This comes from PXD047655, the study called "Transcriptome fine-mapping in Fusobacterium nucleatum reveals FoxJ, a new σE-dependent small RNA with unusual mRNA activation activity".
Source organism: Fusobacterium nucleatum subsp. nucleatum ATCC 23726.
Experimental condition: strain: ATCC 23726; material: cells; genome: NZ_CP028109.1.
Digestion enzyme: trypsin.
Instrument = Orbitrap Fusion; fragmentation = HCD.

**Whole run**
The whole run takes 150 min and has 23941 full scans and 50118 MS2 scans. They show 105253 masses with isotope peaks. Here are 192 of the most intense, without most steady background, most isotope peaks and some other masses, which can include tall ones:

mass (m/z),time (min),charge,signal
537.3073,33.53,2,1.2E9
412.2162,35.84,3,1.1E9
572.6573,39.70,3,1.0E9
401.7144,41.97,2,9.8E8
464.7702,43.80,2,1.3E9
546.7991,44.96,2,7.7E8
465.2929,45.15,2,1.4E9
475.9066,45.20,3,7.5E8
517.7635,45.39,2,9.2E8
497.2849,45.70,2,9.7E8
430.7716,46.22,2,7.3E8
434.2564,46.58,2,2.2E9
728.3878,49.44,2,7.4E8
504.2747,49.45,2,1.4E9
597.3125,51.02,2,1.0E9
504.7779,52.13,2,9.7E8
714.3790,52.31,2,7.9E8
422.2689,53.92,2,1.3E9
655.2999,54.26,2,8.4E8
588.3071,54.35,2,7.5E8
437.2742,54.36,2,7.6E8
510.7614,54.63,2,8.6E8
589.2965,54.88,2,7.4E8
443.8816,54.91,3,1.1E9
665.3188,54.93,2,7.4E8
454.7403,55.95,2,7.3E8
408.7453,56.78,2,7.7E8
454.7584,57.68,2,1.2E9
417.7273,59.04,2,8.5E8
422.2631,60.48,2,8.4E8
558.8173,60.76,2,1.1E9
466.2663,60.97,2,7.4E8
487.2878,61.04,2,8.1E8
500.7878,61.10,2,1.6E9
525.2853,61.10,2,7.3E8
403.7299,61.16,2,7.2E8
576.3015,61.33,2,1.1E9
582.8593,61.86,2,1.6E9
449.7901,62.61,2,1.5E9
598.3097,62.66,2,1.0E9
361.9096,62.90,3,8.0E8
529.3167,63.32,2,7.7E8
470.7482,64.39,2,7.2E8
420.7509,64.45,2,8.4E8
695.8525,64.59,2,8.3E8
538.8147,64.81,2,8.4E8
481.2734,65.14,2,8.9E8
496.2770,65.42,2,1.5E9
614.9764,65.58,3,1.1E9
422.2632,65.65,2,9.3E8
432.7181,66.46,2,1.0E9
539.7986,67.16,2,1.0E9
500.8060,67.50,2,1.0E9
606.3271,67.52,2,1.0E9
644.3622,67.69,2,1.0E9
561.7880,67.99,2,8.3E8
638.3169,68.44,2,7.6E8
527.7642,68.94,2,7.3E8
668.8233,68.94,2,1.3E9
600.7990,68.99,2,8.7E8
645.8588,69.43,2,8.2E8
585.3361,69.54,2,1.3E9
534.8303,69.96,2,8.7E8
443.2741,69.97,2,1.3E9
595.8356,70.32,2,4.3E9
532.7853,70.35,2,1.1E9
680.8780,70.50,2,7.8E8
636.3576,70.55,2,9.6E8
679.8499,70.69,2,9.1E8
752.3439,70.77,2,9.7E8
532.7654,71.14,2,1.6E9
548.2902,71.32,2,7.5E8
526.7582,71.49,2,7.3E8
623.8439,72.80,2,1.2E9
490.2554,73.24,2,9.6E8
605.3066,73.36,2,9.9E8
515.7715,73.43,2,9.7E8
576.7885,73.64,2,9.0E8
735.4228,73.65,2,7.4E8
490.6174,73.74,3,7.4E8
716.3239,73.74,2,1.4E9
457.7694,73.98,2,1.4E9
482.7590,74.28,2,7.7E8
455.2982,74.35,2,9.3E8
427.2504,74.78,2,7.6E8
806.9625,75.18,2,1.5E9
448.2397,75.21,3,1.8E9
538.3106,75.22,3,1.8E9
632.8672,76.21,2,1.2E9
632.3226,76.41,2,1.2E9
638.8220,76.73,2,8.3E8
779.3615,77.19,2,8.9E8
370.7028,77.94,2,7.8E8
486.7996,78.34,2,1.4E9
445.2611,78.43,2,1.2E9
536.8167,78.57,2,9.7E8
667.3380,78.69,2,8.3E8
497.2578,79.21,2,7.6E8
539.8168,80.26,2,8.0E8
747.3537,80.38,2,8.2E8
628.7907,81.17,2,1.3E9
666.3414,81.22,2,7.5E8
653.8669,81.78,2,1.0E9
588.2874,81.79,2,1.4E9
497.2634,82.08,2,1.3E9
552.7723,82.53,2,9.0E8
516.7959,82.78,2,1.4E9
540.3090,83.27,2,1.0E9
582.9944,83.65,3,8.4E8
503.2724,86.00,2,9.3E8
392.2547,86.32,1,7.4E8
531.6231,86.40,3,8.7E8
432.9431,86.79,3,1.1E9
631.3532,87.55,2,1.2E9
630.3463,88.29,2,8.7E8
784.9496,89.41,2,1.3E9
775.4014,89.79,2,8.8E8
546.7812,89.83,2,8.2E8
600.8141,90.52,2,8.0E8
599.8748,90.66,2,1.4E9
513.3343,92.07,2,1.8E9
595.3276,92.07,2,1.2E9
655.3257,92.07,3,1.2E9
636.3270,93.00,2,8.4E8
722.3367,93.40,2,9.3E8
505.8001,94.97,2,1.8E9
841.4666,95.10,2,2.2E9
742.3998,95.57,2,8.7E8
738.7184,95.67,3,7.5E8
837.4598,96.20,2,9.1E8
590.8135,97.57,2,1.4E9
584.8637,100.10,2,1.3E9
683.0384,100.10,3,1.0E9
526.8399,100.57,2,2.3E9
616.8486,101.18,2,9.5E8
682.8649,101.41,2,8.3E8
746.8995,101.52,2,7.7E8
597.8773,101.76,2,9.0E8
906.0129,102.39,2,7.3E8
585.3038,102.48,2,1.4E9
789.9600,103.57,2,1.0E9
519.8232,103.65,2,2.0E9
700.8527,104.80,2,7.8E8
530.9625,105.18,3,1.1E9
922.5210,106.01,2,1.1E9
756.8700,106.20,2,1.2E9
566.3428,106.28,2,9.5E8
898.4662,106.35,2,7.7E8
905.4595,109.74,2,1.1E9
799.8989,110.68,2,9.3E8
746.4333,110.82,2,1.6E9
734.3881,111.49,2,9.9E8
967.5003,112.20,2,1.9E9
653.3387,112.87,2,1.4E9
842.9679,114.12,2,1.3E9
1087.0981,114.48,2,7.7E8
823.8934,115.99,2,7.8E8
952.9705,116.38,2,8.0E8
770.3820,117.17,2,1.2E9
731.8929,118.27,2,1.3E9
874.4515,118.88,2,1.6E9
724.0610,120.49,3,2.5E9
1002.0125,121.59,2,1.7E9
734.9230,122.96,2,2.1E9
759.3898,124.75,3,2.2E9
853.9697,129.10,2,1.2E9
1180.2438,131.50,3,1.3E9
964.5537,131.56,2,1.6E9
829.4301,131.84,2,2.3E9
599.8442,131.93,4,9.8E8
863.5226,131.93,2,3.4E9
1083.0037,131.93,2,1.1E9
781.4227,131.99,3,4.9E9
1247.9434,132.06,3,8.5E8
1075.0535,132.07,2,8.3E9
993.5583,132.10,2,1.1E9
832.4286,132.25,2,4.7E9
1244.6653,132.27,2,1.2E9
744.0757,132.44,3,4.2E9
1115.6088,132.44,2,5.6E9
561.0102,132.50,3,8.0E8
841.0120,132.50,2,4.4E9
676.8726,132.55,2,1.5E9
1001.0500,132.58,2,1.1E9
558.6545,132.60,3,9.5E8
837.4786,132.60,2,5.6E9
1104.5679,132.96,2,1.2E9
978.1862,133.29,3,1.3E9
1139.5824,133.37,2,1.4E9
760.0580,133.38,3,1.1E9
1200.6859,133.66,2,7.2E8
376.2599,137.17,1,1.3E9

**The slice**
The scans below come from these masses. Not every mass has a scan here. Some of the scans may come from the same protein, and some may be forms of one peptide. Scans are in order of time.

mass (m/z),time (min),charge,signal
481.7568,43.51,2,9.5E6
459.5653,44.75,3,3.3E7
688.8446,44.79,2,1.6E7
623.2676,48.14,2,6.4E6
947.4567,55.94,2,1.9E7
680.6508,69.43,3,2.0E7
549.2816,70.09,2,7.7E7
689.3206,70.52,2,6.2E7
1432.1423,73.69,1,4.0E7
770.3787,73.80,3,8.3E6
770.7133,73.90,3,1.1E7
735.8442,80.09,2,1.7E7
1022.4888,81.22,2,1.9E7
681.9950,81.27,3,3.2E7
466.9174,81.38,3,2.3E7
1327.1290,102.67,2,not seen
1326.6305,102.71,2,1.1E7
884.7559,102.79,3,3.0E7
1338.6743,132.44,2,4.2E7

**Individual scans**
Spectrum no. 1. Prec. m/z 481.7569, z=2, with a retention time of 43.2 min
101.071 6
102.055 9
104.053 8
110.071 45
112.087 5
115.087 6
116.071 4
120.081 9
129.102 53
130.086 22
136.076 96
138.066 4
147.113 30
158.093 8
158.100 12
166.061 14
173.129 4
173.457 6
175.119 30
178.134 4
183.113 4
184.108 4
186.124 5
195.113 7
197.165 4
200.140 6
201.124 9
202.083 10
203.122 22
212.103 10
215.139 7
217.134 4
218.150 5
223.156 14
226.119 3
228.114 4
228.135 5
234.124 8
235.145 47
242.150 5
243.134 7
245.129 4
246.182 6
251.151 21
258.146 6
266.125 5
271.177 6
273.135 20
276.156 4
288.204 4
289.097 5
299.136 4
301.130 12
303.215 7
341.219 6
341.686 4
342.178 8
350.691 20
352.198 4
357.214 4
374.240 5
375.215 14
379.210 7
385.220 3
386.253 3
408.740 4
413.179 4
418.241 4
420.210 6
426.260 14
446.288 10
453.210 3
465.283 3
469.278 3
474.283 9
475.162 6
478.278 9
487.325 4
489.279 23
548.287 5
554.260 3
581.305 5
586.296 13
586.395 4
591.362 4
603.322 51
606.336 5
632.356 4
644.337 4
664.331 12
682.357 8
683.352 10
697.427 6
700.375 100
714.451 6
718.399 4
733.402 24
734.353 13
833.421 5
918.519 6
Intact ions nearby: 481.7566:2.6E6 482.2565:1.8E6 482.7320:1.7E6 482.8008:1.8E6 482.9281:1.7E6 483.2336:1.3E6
Fragment annotation: imm R-NH3 = 112.09 | imm Y = 136.08 | y1-NH3 = 158.09 | y1 = 175.12 | a2 = 235.15 | b2-H2O = 245.13 | y2-NH3 = 271.18 | y2 = 288.20 | int PNS = 299.14 | y6-H2O^2 = 341.69 | b3-H2O = 342.18 | y6^2 = 350.69 | y3-NH3 = 385.22 | int PNSN = 413.18 | y4 = 489.28 | y5-NH3 = 586.30 | y5 = 603.32 | y6-NH3 = 683.35 | y6 = 700.38
Candidate: VYPNSNLR
Certainty: 99%
Other possibilities: none
Protein: Tetratricopeptide repeat protein (HMPREF0397_1026, D5RCU1)

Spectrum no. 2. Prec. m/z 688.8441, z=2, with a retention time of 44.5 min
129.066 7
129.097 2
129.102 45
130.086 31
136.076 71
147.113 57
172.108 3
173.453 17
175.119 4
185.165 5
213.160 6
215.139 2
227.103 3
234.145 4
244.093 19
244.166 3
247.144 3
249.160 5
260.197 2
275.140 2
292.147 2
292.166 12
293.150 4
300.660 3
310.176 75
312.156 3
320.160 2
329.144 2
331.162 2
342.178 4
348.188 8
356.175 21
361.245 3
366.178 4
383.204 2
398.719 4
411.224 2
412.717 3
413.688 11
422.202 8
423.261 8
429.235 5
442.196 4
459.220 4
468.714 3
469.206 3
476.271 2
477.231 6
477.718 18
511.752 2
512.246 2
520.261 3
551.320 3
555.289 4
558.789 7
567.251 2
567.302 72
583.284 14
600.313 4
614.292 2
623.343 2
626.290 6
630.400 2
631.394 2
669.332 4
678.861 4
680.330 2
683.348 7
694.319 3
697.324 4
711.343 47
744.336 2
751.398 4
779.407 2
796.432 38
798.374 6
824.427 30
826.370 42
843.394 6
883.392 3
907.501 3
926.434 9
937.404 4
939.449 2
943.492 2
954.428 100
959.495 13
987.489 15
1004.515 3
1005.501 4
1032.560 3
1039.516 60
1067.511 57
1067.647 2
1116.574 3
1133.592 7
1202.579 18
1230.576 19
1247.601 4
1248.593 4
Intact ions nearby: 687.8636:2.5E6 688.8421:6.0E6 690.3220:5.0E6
Fragment annotation: b2 = 129.07 | y1-H2O = 129.10 | y1-NH3 = 130.09 | imm Y = 136.08 | y1 = 147.11 | int PE = 227.10 | b3 = 244.09 | y2-H2O = 292.17 | y2-NH3 = 293.15 | y2 = 310.18 | int AEQ = 329.14 | int PER = 383.20 | b8^2 = 413.69 | y3 = 423.26 | b9-H2O^2 = 468.71 | b9-NH3^2 = 469.21 | b9^2 = 477.72 | y4 = 551.32 | y9-NH3^2 = 558.79 | y9^2 = 567.30 | int PERAE = 583.28 | b6 = 626.29 | a7 = 669.33 | p-NH3^2 = 680.33 | b7 = 697.32 | int PERAEQ = 711.34 | y6 = 751.40 | a8 = 798.37 | b8 = 826.37 | y7 = 907.50 | a9 = 926.43 | b9-NH3 = 937.40 | b9 = 954.43 | a10 = 1039.52 | b10 = 1067.51 | y9-NH3 = 1116.57 | y9 = 1133.59 | a11 = 1202.58 | b11 = 1230.58
Candidate: AGDPERAEQIYK
Certainty: 99%
Other possibilities: none
Protein: Tetratricopeptide repeat protein (HMPREF0397_1026, D5RCU1)

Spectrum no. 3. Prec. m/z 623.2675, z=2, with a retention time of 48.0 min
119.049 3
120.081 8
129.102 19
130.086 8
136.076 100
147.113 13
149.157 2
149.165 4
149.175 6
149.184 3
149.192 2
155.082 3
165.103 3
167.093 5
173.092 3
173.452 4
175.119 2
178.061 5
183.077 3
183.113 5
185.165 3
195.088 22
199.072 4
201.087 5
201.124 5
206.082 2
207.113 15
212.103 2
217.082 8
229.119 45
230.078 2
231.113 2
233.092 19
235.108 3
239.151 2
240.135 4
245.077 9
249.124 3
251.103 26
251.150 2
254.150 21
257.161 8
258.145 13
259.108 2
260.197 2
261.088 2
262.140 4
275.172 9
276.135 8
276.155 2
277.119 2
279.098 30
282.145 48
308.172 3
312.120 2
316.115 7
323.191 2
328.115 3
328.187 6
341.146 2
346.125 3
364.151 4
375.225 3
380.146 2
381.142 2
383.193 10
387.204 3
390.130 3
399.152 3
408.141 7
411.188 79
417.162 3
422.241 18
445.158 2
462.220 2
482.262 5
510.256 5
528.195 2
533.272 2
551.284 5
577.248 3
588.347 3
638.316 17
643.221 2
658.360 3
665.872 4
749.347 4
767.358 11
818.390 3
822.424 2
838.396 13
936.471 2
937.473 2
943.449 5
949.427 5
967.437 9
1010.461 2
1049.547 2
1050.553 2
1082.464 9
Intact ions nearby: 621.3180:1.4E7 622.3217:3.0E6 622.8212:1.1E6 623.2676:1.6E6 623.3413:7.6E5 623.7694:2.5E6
Fragment annotation: imm F = 120.08 | y1-H2O = 129.10 | y1-NH3 = 130.09 | imm Y = 136.08 | y1 = 147.11 | int EA-CO = 173.09 | int EA-H2O = 183.08 | int ES-H2O = 199.07 | int EA = 201.09 | int ES = 217.08 | int DE = 245.08 | int EF-CO = 249.12 | a2 = 251.10 | y2-H2O = 257.16 | y2-NH3 = 258.15 | int EF-H2O = 259.11 | b2-H2O = 261.09 | y2 = 275.17 | int FQ = 276.14 | int EF = 277.12 | b2 = 279.10 | int DEA = 316.12 | int ESE-H2O = 328.12 | int ESE = 346.13 | int SEF = 364.15 | a3 = 380.15 | b3-H2O = 390.13 | b3 = 408.14 | y7-NH3^2 = 411.19 | int EAES = 417.16 | y3 = 422.24 | int DEAE = 445.16 | y4-H2O = 533.27 | y4 = 551.28 | y5 = 638.32 | y6-H2O = 749.35 | y6 = 767.36 | y7 = 838.40 | y8-H2O = 949.43 | y8 = 967.44 | y9 = 1082.46
Candidate: YDEAESEFQK
Certainty: 99%
Other possibilities: none
Protein: Tetratricopeptide repeat protein (HMPREF0397_1026, D5RCU1)

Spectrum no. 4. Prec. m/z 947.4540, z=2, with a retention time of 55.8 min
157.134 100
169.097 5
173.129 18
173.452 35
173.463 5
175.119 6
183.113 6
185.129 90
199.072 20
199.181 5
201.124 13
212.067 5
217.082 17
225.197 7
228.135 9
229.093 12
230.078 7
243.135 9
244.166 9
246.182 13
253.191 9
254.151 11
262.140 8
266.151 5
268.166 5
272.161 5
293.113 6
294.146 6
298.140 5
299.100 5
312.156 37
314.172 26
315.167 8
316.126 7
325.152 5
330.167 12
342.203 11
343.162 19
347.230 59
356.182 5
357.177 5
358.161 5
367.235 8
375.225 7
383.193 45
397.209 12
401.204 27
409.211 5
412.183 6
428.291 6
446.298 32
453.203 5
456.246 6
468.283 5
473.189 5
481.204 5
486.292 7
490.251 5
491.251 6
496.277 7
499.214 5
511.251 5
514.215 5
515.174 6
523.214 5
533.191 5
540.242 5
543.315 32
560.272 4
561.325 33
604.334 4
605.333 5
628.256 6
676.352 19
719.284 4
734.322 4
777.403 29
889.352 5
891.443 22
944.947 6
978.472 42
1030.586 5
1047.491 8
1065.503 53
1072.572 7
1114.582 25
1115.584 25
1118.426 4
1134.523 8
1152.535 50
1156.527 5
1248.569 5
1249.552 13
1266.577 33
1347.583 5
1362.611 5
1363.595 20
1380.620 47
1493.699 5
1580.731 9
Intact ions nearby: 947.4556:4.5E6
Fragment annotation: a2 = 157.13 | int SL-CO = 173.13 | int SL-H2O = 183.11 | b2 = 185.13 | int ES-H2O = 199.07 | int SL = 201.12 | int ES = 217.08 | int LN = 228.14 | int NN = 229.09 | int IE = 243.14 | y2 = 246.18 | int IES-H2O = 312.16 | b3 = 314.17 | int SLN = 315.17 | int NNS = 316.13 | int IES = 330.17 | y3 = 347.23 | b4-H2O = 383.19 | b4 = 401.20 | y4-H2O = 428.29 | y4 = 446.30 | b5-H2O = 496.28 | y5-H2O = 543.32 | y5 = 561.33 | y6 = 676.35 | y7 = 777.40 | y8 = 891.44 | y9 = 978.47 | y10-H2O = 1047.49 | y10 = 1065.50 | y11-H2O = 1134.52 | y11 = 1152.54 | y12-H2O = 1248.57 | y12-NH3 = 1249.55 | y12 = 1266.58 | y13-H2O = 1362.61 | y13-NH3 = 1363.60 | y13 = 1380.62 | y14 = 1493.70 | y15 = 1580.73
Candidate: AIESLNNSSSNTDDVTVK
Certainty: 99%
Other possibilities: none
Protein: Tetratricopeptide repeat protein (HMPREF0397_1026, D5RCU1)

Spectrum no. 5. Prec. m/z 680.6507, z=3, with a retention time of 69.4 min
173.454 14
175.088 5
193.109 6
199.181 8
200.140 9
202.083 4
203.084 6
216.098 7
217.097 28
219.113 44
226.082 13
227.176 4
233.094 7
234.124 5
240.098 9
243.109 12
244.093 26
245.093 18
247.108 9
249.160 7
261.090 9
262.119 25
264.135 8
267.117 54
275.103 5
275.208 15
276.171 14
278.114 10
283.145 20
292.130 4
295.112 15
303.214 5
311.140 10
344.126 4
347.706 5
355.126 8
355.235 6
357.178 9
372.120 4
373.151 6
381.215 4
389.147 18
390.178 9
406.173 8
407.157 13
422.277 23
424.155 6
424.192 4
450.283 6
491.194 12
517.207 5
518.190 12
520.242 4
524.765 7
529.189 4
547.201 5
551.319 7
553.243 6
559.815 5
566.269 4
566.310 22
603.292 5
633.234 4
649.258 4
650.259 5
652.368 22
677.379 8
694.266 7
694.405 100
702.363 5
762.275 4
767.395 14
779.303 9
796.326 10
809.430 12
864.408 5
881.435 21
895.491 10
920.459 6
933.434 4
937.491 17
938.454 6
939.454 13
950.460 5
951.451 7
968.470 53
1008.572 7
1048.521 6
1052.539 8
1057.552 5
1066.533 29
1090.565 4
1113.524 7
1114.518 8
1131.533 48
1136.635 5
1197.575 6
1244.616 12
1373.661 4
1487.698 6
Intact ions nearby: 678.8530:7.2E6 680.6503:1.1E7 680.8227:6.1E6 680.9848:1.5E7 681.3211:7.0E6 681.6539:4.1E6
Fragment annotation: a2 = 234.12 | b2-NH3 = 245.09 | b2 = 262.12 | y2 = 275.21 | int NEL = 357.18 | b3-NH3 = 373.15 | int YNE-H2O = 389.15 | b3 = 390.18 | int NQY = 406.17 | int YNE = 407.16 | y3 = 422.28 | int YNEL = 520.24 | y4 = 551.32 | b4 = 553.24 | y9^2 = 566.27 | b5-NH3 = 650.26 | y5 = 652.37 | y6 = 767.40 | b6-NH3 = 779.30 | b6 = 796.33 | y7-NH3 = 864.41 | y7 = 881.44 | y8-H2O = 950.46 | y8-NH3 = 951.45 | y8 = 968.47 | y9-H2O = 1113.52 | y9-H2O 13C = 1114.52 | y9 = 1131.53 | y10 = 1244.62 | y11 = 1373.66 | y12 = 1487.70
Candidate: FNQYNELYSNDTEFKK
Certainty: 99%
Other possibilities: none
Protein: Tetratricopeptide repeat protein (HMPREF0397_1026, D5RCU1)

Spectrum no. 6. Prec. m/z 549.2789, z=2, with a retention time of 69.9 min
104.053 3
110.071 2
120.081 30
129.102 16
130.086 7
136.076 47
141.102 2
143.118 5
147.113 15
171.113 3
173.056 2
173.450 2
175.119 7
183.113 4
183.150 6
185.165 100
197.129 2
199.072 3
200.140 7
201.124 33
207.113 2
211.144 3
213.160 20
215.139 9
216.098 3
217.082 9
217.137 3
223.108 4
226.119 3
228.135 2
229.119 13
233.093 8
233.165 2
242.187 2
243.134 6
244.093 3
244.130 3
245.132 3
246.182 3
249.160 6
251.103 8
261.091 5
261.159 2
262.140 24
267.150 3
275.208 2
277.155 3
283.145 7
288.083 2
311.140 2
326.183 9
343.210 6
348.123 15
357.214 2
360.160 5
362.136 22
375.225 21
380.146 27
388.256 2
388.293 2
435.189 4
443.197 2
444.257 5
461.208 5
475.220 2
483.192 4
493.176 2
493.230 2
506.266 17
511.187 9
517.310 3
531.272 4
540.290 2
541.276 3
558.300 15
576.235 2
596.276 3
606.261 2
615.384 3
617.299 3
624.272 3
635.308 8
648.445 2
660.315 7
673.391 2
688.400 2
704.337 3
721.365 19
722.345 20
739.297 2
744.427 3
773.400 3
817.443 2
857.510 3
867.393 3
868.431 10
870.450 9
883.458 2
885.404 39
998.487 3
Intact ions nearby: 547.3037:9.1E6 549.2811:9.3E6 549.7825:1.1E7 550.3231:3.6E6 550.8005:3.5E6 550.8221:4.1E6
Fragment annotation: imm M = 104.05 | y1-H2O = 129.10 | y1-NH3 = 130.09 | imm Y = 136.08 | y1 = 147.11 | a2 = 185.17 | int SE-H2O = 199.07 | int LD-CO = 201.12 | b2 = 213.16 | int SE = 217.08 | int ML-CO = 217.14 | int YS-CO = 223.11 | int LD = 229.12 | int YS-H2O = 233.09 | y2-H2O = 244.13 | int ML = 245.13 | int IY-CO = 249.16 | int YS = 251.10 | int EM = 261.09 | y2 = 262.14 | int IY = 277.16 | int SEM = 348.12 | y3-H2O = 357.21 | int MLD = 360.16 | int YSE-H2O = 362.14 | y3 = 375.23 | int YSE = 380.15 | int SEML = 461.21 | int IYSE = 493.23 | y4 = 506.27 | int YSEM = 511.19 | y5-H2O = 617.30 | y5 = 635.31 | y6-H2O = 704.34 | y6 = 722.35 | y7-H2O = 867.39 | y7 = 885.40 | y8 = 998.49
Candidate: VIYSEMLDK
Certainty: 99%
Other possibilities: none
Protein: Tetratricopeptide repeat protein (HMPREF0397_1026, D5RCU1)

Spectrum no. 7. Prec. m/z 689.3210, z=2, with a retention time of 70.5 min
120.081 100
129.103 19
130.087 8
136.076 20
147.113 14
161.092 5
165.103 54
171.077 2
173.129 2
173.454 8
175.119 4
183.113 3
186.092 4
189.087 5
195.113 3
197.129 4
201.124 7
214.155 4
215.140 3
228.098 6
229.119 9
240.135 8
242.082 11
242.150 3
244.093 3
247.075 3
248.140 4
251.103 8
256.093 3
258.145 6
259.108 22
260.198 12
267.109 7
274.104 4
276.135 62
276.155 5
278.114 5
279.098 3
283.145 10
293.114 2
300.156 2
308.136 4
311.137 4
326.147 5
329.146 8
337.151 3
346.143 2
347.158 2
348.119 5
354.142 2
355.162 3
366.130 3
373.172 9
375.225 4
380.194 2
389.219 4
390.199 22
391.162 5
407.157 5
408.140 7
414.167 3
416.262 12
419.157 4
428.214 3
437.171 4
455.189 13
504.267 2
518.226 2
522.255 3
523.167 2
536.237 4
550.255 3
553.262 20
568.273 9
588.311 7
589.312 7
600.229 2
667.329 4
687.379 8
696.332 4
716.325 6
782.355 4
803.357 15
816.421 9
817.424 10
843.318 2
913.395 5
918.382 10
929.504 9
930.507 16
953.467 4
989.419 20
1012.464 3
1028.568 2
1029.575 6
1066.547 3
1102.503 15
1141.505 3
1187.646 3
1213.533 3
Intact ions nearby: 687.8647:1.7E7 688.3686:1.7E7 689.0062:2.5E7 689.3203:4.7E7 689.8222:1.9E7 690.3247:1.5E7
Fragment annotation: imm F = 120.08 | y1-H2O = 129.10 | y1-NH3 = 130.09 | imm Y = 136.08 | y1 = 147.11 | int QI-CO = 214.16 | int QI = 242.15 | int NE = 244.09 | a2 = 248.14 | int SY = 251.10 | int ADS-H2O = 256.09 | y2-H2O = 258.15 | b2-NH3 = 259.11 | int ADS = 274.10 | b2 = 276.14 | y2 = 276.16 | int YN = 278.11 | int IAD = 300.16 | int DSY-H2O = 348.12 | int DSY = 366.13 | y3-NH3 = 373.17 | b3 = 389.22 | y3 = 390.20 | int YNE = 407.16 | int SYY = 414.17 | int QIAD = 428.21 | int ADSY = 437.17 | y4-NH3 = 536.24 | y4 = 553.26 | y5 = 716.33 | y6 = 803.36 | y7 = 918.38 | y8 = 989.42
Candidate: FQIADSYYNEK
Certainty: 99%
Other possibilities: none
Protein: Tetratricopeptide repeat protein (HMPREF0397_1026, D5RCU1)
Probably mixed in: TSHEIQKVEVMDYEDLK, charge 3, m/z 688.67; its peaks: b2 = 189.09 | y2 = 260.20 | b3 = 326.15 | y3 = 375.23 | b4 = 455.19 | y4 = 504.27 | b5 = 568.27 | y5 = 667.33 | b6 = 696.33 | y6 = 782.36 | y7 = 913.40 | y8 = 1012.46 | y9 = 1141.51

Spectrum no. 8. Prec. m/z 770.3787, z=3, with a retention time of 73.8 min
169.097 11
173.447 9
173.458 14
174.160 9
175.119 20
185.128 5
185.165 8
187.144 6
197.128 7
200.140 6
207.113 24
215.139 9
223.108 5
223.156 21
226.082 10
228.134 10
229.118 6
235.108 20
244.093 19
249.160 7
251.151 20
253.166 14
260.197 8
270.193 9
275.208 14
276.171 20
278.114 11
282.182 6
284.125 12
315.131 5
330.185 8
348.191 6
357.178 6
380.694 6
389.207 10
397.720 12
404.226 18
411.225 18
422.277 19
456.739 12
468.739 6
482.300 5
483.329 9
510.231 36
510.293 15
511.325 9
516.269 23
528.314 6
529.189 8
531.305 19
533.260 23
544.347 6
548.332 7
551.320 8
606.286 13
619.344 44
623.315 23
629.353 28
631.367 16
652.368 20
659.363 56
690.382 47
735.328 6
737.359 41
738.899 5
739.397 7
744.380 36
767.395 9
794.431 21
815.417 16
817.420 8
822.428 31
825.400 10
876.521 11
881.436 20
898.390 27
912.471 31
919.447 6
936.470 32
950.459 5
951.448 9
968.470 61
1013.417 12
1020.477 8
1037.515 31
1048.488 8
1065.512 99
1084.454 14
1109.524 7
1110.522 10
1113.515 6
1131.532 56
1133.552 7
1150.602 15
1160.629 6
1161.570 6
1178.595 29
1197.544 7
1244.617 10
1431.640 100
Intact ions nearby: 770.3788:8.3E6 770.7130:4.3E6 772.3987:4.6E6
Relative to scan 5, the neutral mass is about 269.18 Da heavier. Shared peaks include that scan's y3, y4, y5, y6, y7, y8, y9 and y10. Shifted by that mass: that scan's b2 to 531.31 (b4 here), b3 to 659.36 (b5 here), b4 to 822.43 (b6 here), b6 to 1065.51 (b8 here).
Fragment annotation: b2-NH3 = 253.17 | b2 = 270.19 | y2 = 275.21 | b5^2 = 330.19 | int NEL = 357.18 | y3 = 422.28 | b7^2 = 468.74 | b4 = 531.31 | b8^2 = 533.26 | y4 = 551.32 | a5 = 631.37 | y5 = 652.37 | b5 = 659.36 | y6 = 767.40 | a6 = 794.43 | b6 = 822.43 | y7 = 881.44 | b7-NH3 = 919.45 | b7 = 936.47 | y8-H2O = 950.46 | y8-NH3 = 951.45 | y8 = 968.47 | y16^2 = 1020.48 | a8 = 1037.52 | b8-NH3 = 1048.49 | b8 = 1065.51 | y9-H2O = 1113.52 | y9 = 1131.53 | a9 = 1150.60 | b9-NH3 = 1161.57 | b9 = 1178.60 | y10 = 1244.62
Candidate: IRFNQYNELYSNDTEFKK
Certainty: 99%
Other possibilities: none
Protein: Tetratricopeptide repeat protein (HMPREF0397_1026, D5RCU1)

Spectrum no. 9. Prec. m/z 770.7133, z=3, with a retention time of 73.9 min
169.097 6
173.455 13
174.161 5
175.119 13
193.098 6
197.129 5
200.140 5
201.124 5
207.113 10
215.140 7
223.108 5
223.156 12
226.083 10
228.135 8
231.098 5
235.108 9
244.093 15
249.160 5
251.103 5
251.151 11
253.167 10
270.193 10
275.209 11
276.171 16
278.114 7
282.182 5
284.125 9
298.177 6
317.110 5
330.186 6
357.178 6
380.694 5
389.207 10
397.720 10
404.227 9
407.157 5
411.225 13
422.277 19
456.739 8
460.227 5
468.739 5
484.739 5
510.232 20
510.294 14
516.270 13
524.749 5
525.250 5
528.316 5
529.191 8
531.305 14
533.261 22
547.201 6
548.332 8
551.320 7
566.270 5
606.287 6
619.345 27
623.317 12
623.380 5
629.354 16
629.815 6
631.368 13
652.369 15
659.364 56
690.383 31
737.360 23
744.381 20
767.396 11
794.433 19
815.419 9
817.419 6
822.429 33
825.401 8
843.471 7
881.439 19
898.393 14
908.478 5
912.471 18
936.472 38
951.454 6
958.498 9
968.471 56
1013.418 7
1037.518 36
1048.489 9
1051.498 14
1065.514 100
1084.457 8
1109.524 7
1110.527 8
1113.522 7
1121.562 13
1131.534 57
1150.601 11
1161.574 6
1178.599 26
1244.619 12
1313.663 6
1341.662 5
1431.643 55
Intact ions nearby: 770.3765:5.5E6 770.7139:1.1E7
Fragment annotation: int YS-CO = 223.11 | int NE-H2O = 226.08 | int TE = 231.10 | int NE = 244.09 | int YS = 251.10 | b2-NH3 = 253.17 | b2 = 270.19 | y2 = 275.21 | int FK = 276.17 | int YN = 278.11 | int SND = 317.11 | b5^2 = 330.19 | int NEL = 357.18 | int YNE = 407.16 | y3 = 422.28 | b7-NH3^2 = 460.23 | b7^2 = 468.74 | y8^2 = 484.74 | b8-NH3^2 = 524.75 | b8-NH3^2 13C = 525.25 | b4 = 531.31 | b8^2 = 533.26 | y4 = 551.32 | y9^2 = 566.27 | a5 = 631.37 | y5 = 652.37 | b5 = 659.36 | y6 = 767.40 | a6 = 794.43 | b6 = 822.43 | y7 = 881.44 | a7 = 908.48 | b7 = 936.47 | y8 = 968.47 | a8 = 1037.52 | b8-NH3 = 1048.49 | b8 = 1065.51 | y9-H2O = 1113.52 | y9 = 1131.53 | a9 = 1150.60 | b9-NH3 = 1161.57 | b9 = 1178.60 | y10 = 1244.62 | a10 = 1313.66 | b10 = 1341.66
Candidate: IRFNQYNELYSNDTEFKK selected as M+1
Certainty: 99%
Other possibilities: none
Protein: Tetratricopeptide repeat protein (HMPREF0397_1026, D5RCU1)

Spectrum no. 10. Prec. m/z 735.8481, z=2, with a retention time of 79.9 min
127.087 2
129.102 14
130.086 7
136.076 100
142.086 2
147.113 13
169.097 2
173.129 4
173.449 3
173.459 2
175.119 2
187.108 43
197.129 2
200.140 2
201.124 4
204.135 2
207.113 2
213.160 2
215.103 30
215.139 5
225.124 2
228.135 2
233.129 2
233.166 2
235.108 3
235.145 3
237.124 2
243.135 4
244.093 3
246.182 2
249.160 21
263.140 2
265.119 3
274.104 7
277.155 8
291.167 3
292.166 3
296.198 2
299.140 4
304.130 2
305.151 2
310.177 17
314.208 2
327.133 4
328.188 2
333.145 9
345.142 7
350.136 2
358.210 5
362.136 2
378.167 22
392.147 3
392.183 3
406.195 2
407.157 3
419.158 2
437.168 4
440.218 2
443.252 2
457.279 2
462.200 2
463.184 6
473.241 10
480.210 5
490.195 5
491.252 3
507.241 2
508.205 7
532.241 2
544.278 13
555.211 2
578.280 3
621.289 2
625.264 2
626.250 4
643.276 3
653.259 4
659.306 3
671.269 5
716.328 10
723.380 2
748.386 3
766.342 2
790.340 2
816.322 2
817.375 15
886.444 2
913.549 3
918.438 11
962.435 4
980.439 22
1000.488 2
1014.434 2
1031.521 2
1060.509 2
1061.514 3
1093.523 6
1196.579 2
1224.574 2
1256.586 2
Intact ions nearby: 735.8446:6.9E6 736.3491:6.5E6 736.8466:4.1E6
Fragment annotation: y1-H2O = 129.10 | y1-NH3 = 130.09 | imm Y = 136.08 | y1 = 147.11 | a2 = 187.11 | int AY-CO = 207.11 | b2 = 215.10 | int AY = 235.11 | int VY-CO = 235.15 | int YT-CO = 237.12 | int GDA = 244.09 | int YL-CO = 249.16 | int VY = 263.14 | int YT = 265.12 | int TGD = 274.10 | int YL = 277.16 | y2-H2O = 292.17 | int YY-CO = 299.14 | y2 = 310.18 | int YY = 327.13 | int TGDA = 345.14 | int DAY = 350.14 | b3 = 378.17 | int GDAY = 407.16 | int YTGD = 437.17 | int YLY = 440.22 | y3 = 473.24 | b4 = 491.25 | y4 = 544.28 | y5 = 659.31 | y6 = 716.33 | y7 = 817.38 | y8-H2O = 962.44 | y8 = 980.44 | y9 = 1093.52 | y10 = 1256.59
Candidate: DVYLYTGDAYYK
Certainty: 90%
Other possibilities: none
Protein: Tetratricopeptide repeat protein (HMPREF0397_1026, D5RCU1)
Probably mixed in: ELGFNYGIATDSGK, charge 2, m/z 736.36; its peaks: y2 = 204.14 | b2 = 243.14 | y3 = 291.17 | y4 = 406.20 | y5 = 507.24 | y6 = 578.28 | y8 = 748.39

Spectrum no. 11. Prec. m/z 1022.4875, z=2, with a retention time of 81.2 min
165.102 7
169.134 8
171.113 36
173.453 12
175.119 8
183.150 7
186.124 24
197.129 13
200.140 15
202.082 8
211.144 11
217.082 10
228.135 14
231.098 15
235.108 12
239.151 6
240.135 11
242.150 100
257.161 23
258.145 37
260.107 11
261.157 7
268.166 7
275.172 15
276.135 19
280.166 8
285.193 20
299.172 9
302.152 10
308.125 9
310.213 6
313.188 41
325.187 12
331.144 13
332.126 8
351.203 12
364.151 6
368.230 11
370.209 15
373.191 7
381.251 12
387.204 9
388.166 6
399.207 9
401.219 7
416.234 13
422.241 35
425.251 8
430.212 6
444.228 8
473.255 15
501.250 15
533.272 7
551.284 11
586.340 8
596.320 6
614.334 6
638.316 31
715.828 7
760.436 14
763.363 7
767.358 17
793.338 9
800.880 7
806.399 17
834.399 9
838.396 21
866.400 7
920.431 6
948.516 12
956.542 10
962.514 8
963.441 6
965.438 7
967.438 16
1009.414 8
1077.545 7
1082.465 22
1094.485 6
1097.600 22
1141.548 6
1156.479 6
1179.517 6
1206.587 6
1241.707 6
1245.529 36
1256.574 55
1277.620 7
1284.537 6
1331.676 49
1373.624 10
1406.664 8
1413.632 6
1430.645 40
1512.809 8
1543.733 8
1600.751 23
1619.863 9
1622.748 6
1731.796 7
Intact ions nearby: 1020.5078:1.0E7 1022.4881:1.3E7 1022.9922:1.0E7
Against scan 3, this peptide measures about 798.44 Da heavier. The peaks in common include that scan's y2, y3, y4, y5, y6, y7, y8 and y9. Shifted by that mass: that scan's b2 to 1077.55 (b11 here), b3 to 1206.59 (b12 here).
Fragment annotation: b2 = 171.11 | int GK = 186.12 | int ES = 217.08 | int GLG = 228.14 | b3 = 242.15 | y2-H2O = 257.16 | y2-NH3 = 258.15 | int AMG = 260.11 | y2 = 275.17 | int FQ = 276.14 | a4 = 285.19 | int MGL = 302.15 | b4 = 313.19 | int AAMG = 331.14 | int SEF = 364.15 | int AMGL = 373.19 | int IAAM = 387.20 | a5 = 416.23 | y3 = 422.24 | b5 = 444.23 | a6 = 473.26 | b6 = 501.25 | y4-H2O = 533.27 | y4 = 551.28 | a7 = 586.34 | b7-H2O = 596.32 | b7 = 614.33 | y5 = 638.32 | y12^2 = 715.83 | y13-H2O^2 = 763.36 | y6 = 767.36 | y14^2 = 800.88 | y7 = 838.40 | y15^2 = 866.40 | b10 = 962.51 | y8 = 967.44 | b11 = 1077.55 | y9 = 1082.47 | b12 = 1206.59 | y10 = 1245.53 | b13 = 1277.62 | y11 = 1373.62 | b14 = 1406.66 | y12 = 1430.65 | y13 = 1543.73 | y14 = 1600.75 | b16 = 1622.75 | y15 = 1731.80
Candidate: GIAAMGLGKYDEAESEFQK
Certainty: 99%
Other possibilities: none
Protein: Tetratricopeptide repeat protein (HMPREF0397_1026, D5RCU1)

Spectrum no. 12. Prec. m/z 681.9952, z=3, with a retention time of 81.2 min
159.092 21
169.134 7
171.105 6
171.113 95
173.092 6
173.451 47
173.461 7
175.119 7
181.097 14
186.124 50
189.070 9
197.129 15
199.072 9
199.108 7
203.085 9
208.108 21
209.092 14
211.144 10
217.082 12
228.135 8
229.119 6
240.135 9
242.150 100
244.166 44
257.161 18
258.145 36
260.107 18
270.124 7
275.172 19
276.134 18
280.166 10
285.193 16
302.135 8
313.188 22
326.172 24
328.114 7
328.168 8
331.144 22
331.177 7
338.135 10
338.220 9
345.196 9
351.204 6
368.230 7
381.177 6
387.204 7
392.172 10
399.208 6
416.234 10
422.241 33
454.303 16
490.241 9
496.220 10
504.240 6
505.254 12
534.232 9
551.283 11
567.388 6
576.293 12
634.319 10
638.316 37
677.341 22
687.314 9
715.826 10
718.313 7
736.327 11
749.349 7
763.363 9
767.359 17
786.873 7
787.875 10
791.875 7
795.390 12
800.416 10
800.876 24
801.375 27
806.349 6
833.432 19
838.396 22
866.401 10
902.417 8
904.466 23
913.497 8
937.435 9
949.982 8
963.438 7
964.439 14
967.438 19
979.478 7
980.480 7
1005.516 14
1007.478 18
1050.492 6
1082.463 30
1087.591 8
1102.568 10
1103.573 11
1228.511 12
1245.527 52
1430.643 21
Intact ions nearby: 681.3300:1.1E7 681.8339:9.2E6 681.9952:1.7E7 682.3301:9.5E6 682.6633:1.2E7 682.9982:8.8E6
The same neutral mass as scan 11, in a different charge state and at about the same time. Shared peaks include that scan's y7, y8, y9, y10, y12, y12^2, y14^2 and y15^2.
Fragment annotation: b2 = 171.11 | int GLG = 228.14 | b3 = 242.15 | y2-H2O = 257.16 | y2-NH3 = 258.15 | int AMG = 260.11 | y2 = 275.17 | a4 = 285.19 | b4 = 313.19 | int AAMG = 331.14 | int IAAM = 387.20 | y3 = 422.24 | y4 = 551.28 | y5 = 638.32 | y11^2 = 687.31 | y12^2 = 715.83 | y6-H2O = 749.35 | y13-H2O^2 = 763.36 | y6 = 767.36 | y14-H2O^2 = 791.88 | y14^2 = 800.88 | y14^2 13C = 801.38 | y7 = 838.40 | y15^2 = 866.40 | y17^2 = 937.44 | y8 = 967.44 | y9 = 1082.46 | y10-NH3 = 1228.51 | y10 = 1245.53 | y12 = 1430.64
Candidate: GIAAMGLGKYDEAESEFQK
Certainty: 99%
Other possibilities: none
Protein: Tetratricopeptide repeat protein (HMPREF0397_1026, D5RCU1)
Probably mixed in: QPEWAPDFGERAPHPTAGVTAIGC(+57.02)R, charge 4, m/z 680.83; its peaks: y1 = 175.12 | y3 = 392.17 | y4 = 505.25 | y5 = 576.29 | y6 = 677.34 | y8 = 833.43 | y9 = 904.47 | y10 = 1005.52 | y11 = 1102.57

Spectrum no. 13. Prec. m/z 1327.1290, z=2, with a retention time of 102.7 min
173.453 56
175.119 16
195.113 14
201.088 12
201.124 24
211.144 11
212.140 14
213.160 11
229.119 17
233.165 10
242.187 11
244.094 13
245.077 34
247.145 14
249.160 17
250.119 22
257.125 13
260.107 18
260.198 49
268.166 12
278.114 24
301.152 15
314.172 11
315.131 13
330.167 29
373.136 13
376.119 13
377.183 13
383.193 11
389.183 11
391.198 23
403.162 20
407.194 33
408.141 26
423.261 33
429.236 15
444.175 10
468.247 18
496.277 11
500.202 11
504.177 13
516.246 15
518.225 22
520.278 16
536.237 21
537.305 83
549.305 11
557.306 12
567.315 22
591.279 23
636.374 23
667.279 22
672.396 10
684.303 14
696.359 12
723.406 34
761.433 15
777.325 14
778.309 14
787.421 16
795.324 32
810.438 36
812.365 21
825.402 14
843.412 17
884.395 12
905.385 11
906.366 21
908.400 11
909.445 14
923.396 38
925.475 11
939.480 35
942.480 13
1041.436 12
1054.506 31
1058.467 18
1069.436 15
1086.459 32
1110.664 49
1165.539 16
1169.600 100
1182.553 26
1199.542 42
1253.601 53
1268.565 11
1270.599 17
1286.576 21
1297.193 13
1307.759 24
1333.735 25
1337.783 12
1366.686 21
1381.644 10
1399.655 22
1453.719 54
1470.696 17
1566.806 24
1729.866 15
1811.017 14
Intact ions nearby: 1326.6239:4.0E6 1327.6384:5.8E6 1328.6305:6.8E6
Fragment annotation: int LS = 201.12 | y2-H2O = 242.19 | int QD = 244.09 | int DE = 245.08 | int NY-CO = 250.12 | int QQ = 257.13 | int MQ = 260.11 | y2 = 260.20 | int NY = 278.11 | int SVN = 301.15 | int AQD = 315.13 | int QDE = 373.14 | int DEM = 376.12 | int VNY = 377.18 | b3-H2O = 389.18 | int NYL = 391.20 | b3 = 407.19 | int YDE = 408.14 | y3 = 423.26 | int AQDE = 444.18 | int DEMQ = 504.18 | b4-H2O = 518.23 | y4-NH3 = 520.28 | b4 = 536.24 | y4 = 537.31 | y5 = 636.37 | b5 = 667.28 | y6 = 723.41 | b6-H2O = 777.33 | b6-NH3 = 778.31 | y7 = 810.44 | b7-H2O = 905.39 | b7-NH3 = 906.37 | b7 = 923.40 | y8 = 939.48 | y9 = 1054.51 | a8 = 1058.47 | b8-NH3 = 1069.44 | b8 = 1086.46 | y10-NH3 = 1165.54 | b9 = 1199.54 | y11 = 1253.60 | b10-H2O = 1268.57 | b10 = 1286.58 | y12 = 1366.69 | b11-H2O = 1381.64 | b11 = 1399.66 | y13 = 1453.72 | b12 = 1470.70 | y14 = 1566.81 | y15 = 1729.87
Candidate: KYDEMQQYLSLAQDESSVNYLK selected as M+1
Certainty: 90%
Other possibilities: none
Protein: Tetratricopeptide repeat protein (HMPREF0397_1026, D5RCU1)

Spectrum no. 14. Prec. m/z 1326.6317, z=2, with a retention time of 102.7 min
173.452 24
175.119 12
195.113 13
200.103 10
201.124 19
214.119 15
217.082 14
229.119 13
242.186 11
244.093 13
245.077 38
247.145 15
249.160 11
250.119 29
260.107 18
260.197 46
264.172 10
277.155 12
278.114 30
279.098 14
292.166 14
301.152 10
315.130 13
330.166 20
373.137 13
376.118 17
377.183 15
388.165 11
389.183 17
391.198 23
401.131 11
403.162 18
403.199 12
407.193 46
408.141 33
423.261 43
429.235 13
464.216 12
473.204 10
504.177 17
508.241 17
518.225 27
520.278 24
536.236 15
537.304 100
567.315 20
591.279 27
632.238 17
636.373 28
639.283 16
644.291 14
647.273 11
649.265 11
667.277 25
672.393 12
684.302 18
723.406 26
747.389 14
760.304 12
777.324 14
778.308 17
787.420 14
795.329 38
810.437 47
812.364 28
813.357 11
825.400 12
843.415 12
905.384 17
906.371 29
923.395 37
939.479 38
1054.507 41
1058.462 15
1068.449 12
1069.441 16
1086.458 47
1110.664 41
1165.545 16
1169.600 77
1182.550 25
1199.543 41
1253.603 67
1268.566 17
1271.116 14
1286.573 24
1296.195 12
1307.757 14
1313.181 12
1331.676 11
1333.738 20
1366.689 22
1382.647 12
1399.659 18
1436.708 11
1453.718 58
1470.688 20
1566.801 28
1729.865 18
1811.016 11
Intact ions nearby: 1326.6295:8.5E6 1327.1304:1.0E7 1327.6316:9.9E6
Fragment annotation: int AQ = 200.10 | int LS = 201.12 | int VN = 214.12 | int ES = 217.08 | y2-H2O = 242.19 | int QD = 244.09 | int DE = 245.08 | int YL-CO = 249.16 | int NY-CO = 250.12 | int MQ = 260.11 | y2 = 260.20 | a2 = 264.17 | int YL = 277.16 | int NY = 278.11 | int YD = 279.10 | b2 = 292.17 | int SVN = 301.15 | int AQD = 315.13 | int QDE = 373.14 | int DEM = 376.12 | int VNY = 377.18 | int MQQ = 388.17 | b3-H2O = 389.18 | int NYL = 391.20 | b3 = 407.19 | int YDE = 408.14 | y3 = 423.26 | int SVNY = 464.22 | int DEMQ = 504.18 | a4 = 508.24 | b4-H2O = 518.23 | y4-NH3 = 520.28 | b4 = 536.24 | y4 = 537.30 | y5 = 636.37 | a5 = 639.28 | b5-H2O = 649.27 | b5 = 667.28 | y6 = 723.41 | b6-H2O = 777.32 | b6-NH3 = 778.31 | b6 = 795.33 | y7 = 810.44 | b7-H2O = 905.38 | b7-NH3 = 906.37 | b7 = 923.40 | y8 = 939.48 | y9 = 1054.51 | a8 = 1058.46 | b8-H2O = 1068.45 | b8-NH3 = 1069.44 | b8 = 1086.46 | y10-NH3 = 1165.55 | b9 = 1199.54 | y11 = 1253.60 | b10-H2O = 1268.57 | b10 = 1286.57 | y12 = 1366.69 | b11 = 1399.66 | y13 = 1453.72 | b12 = 1470.69 | y14 = 1566.80 | y15 = 1729.87
Candidate: KYDEMQQYLSLAQDESSVNYLK
Certainty: 99%
Other possibilities: none
Protein: Tetratricopeptide repeat protein (HMPREF0397_1026, D5RCU1)

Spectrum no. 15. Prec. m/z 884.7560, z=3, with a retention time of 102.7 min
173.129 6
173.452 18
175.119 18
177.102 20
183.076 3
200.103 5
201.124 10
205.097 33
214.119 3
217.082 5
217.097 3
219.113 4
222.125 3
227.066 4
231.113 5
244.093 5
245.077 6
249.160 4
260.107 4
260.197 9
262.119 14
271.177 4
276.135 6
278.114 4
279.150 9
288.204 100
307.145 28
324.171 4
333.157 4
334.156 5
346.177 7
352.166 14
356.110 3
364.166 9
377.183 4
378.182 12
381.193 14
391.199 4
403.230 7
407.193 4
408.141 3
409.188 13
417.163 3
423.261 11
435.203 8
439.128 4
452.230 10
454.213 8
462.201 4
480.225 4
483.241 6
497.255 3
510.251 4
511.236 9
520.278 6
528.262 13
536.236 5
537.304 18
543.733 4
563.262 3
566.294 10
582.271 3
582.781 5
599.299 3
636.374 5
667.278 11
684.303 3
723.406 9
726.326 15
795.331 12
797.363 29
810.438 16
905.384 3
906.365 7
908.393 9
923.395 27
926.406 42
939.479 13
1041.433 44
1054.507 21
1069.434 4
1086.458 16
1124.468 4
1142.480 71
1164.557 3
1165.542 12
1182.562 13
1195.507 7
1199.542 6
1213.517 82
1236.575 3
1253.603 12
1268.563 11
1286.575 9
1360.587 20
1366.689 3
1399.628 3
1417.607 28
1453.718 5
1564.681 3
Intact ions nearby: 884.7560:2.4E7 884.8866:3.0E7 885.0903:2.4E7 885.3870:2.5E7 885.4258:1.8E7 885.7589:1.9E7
Same neutral mass as scan 14, at another charge and at about the same time. Shared peaks include scan 14's y5, y6, y7, y8, y9, y11, y12 and y13.
Fragment annotation: b4-NH3^2 = 260.11 | y2 = 260.20 | int VNY = 377.18 | int NYL = 391.20 | b3 = 407.19 | int YDE = 408.14 | y3 = 423.26 | b7^2 = 462.20 | y4-NH3 = 520.28 | b4 = 536.24 | y4 = 537.30 | b8^2 = 543.73 | y10-H2O^2 = 582.78 | y5 = 636.37 | b5 = 667.28 | y6 = 723.41 | b6 = 795.33 | y7 = 810.44 | b7-H2O = 905.38 | b7-NH3 = 906.37 | b7 = 923.40 | y8 = 939.48 | y9 = 1054.51 | b8-NH3 = 1069.43 | b8 = 1086.46 | y10-H2O = 1164.56 | y10-NH3 = 1165.54 | y10 = 1182.56 | b9 = 1199.54 | y11-NH3 = 1236.58 | y11 = 1253.60 | b10-H2O = 1268.56 | b10 = 1286.58 | y12 = 1366.69 | y13 = 1453.72
Candidate: KYDEMQQYLSLAQDESSVNYLK
Certainty: 99%
Other possibilities: none
Protein: Tetratricopeptide repeat protein (HMPREF0397_1026, D5RCU1)
Probably mixed in: FGFGFATDEAC(+57.02)YDIR, charge 2, m/z 884.89; its peaks: y1 = 175.12 | b2 = 205.10 | y2 = 288.20 | b3 = 352.17 | y3 = 403.23 | b4 = 409.19 | y4 = 566.29 | y5 = 726.33 | y6 = 797.36 | y7 = 926.41 | y8 = 1041.43 | y9 = 1142.48 | y10 = 1213.52 | y11 = 1360.59 | y12 = 1417.61 | y13 = 1564.68

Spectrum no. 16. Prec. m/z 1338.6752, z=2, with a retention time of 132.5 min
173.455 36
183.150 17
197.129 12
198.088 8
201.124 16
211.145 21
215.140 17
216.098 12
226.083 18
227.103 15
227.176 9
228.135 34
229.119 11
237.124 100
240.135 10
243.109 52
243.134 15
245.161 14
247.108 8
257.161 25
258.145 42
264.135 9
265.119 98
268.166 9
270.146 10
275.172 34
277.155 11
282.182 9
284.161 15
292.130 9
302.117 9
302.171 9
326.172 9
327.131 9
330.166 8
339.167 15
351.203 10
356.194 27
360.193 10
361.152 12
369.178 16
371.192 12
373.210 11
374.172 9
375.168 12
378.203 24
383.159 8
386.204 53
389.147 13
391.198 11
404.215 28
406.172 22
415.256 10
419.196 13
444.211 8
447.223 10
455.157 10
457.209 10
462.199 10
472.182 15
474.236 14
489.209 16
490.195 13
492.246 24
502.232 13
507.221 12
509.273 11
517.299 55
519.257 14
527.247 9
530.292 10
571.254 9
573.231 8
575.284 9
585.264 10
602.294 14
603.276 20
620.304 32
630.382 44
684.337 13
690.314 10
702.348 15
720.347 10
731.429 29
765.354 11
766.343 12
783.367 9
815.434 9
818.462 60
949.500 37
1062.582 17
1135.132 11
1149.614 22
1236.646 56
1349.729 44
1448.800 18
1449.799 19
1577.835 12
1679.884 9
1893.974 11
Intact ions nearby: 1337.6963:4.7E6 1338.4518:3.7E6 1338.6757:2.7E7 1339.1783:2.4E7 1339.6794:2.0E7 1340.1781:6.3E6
Fragment annotation: int TL-H2O = 197.13 | int TN-H2O = 198.09 | int IS = 201.12 | int TL = 215.14 | int TN = 216.10 | int LL = 227.18 | int LN = 228.14 | int EV = 229.12 | a2 = 237.12 | int NQ = 243.11 | int LE = 243.13 | b2-H2O = 247.11 | y2-H2O = 257.16 | y2-NH3 = 258.15 | int QY-CO = 264.14 | b2 = 265.12 | y2 = 275.17 | int YL = 277.16 | int STL-H2O = 284.16 | int QY = 292.13 | int STL = 302.17 | int TEV = 330.17 | int LNQ = 356.19 | b3-H2O = 360.19 | int LEQ = 371.19 | b3 = 378.20 | y3-H2O = 386.20 | int YLN = 391.20 | y3 = 404.22 | int NQY = 406.17 | int STLL = 415.26 | int SSLM = 419.20 | int NTEV = 444.21 | b4-H2O = 474.24 | b4 = 492.25 | int NQYT = 507.22 | y4 = 517.30 | int YLNQ = 519.26 | b5-H2O = 602.29 | b5-NH3 = 603.28 | b5 = 620.30 | y5 = 630.38 | y6 = 731.43 | b6-H2O = 765.35 | b6-NH3 = 766.34 | b6 = 783.37 | y7 = 818.46 | y8 = 949.50 | y9 = 1062.58 | y10 = 1149.61 | y11 = 1236.65 | y12 = 1349.73 | y13 = 1448.80 | y13 13C = 1449.80 | y14 = 1577.84 | y17 = 1893.97
Candidate: TYLNQYTNTEVISSLMSTLLEQK
Certainty: 99%
Other possibilities: none
Protein: Tetratricopeptide repeat protein (HMPREF0397_1026, D5RCU1)

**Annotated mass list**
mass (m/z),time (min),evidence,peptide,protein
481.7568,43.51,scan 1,VYPNSNLR,Tetratricopeptide repeat protein (D5RCU1)
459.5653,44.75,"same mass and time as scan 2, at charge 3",AGDPERAEQIYK,Tetratricopeptide repeat protein (D5RCU1)
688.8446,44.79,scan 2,AGDPERAEQIYK,Tetratricopeptide repeat protein (D5RCU1)
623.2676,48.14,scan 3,YDEAESEFQK,Tetratricopeptide repeat protein (D5RCU1)
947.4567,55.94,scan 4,AIESLNNSSSNTDDVTVK,Tetratricopeptide repeat protein (D5RCU1)
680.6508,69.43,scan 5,FNQYNELYSNDTEFKK,Tetratricopeptide repeat protein (D5RCU1)
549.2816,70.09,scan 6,VIYSEMLDK,Tetratricopeptide repeat protein (D5RCU1)
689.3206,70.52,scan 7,FQIADSYYNEK,Tetratricopeptide repeat protein (D5RCU1)
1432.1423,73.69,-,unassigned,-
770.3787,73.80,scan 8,IRFNQYNELYSNDTEFKK,Tetratricopeptide repeat protein (D5RCU1)
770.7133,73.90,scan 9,IRFNQYNELYSNDTEFKK selected as M+1,Tetratricopeptide repeat protein (D5RCU1)
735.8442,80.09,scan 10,DVYLYTGDAYYK,Tetratricopeptide repeat protein (D5RCU1)
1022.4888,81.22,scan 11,GIAAMGLGKYDEAESEFQK,Tetratricopeptide repeat protein (D5RCU1)
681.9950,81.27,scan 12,GIAAMGLGKYDEAESEFQK,Tetratricopeptide repeat protein (D5RCU1)
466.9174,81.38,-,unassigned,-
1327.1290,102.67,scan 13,KYDEMQQYLSLAQDESSVNYLK selected as M+1,Tetratricopeptide repeat protein (D5RCU1)
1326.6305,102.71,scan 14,KYDEMQQYLSLAQDESSVNYLK,Tetratricopeptide repeat protein (D5RCU1)
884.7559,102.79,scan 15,KYDEMQQYLSLAQDESSVNYLK,Tetratricopeptide repeat protein (D5RCU1)
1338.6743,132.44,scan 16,TYLNQYTNTEVISSLMSTLLEQK,Tetratricopeptide repeat protein (D5RCU1)

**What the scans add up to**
- Scans 1, 2, 3, 4, 5, 6, 7, 8, 9, 10, 11, 12, 13, 14, 15 and 16: 12 peptides of Tetratricopeptide repeat protein (HMPREF0397_1026, D5RCU1). These scans cover residues 424-529, 577-585, 618-628, 680-687 and 707-724 of its 936 residues.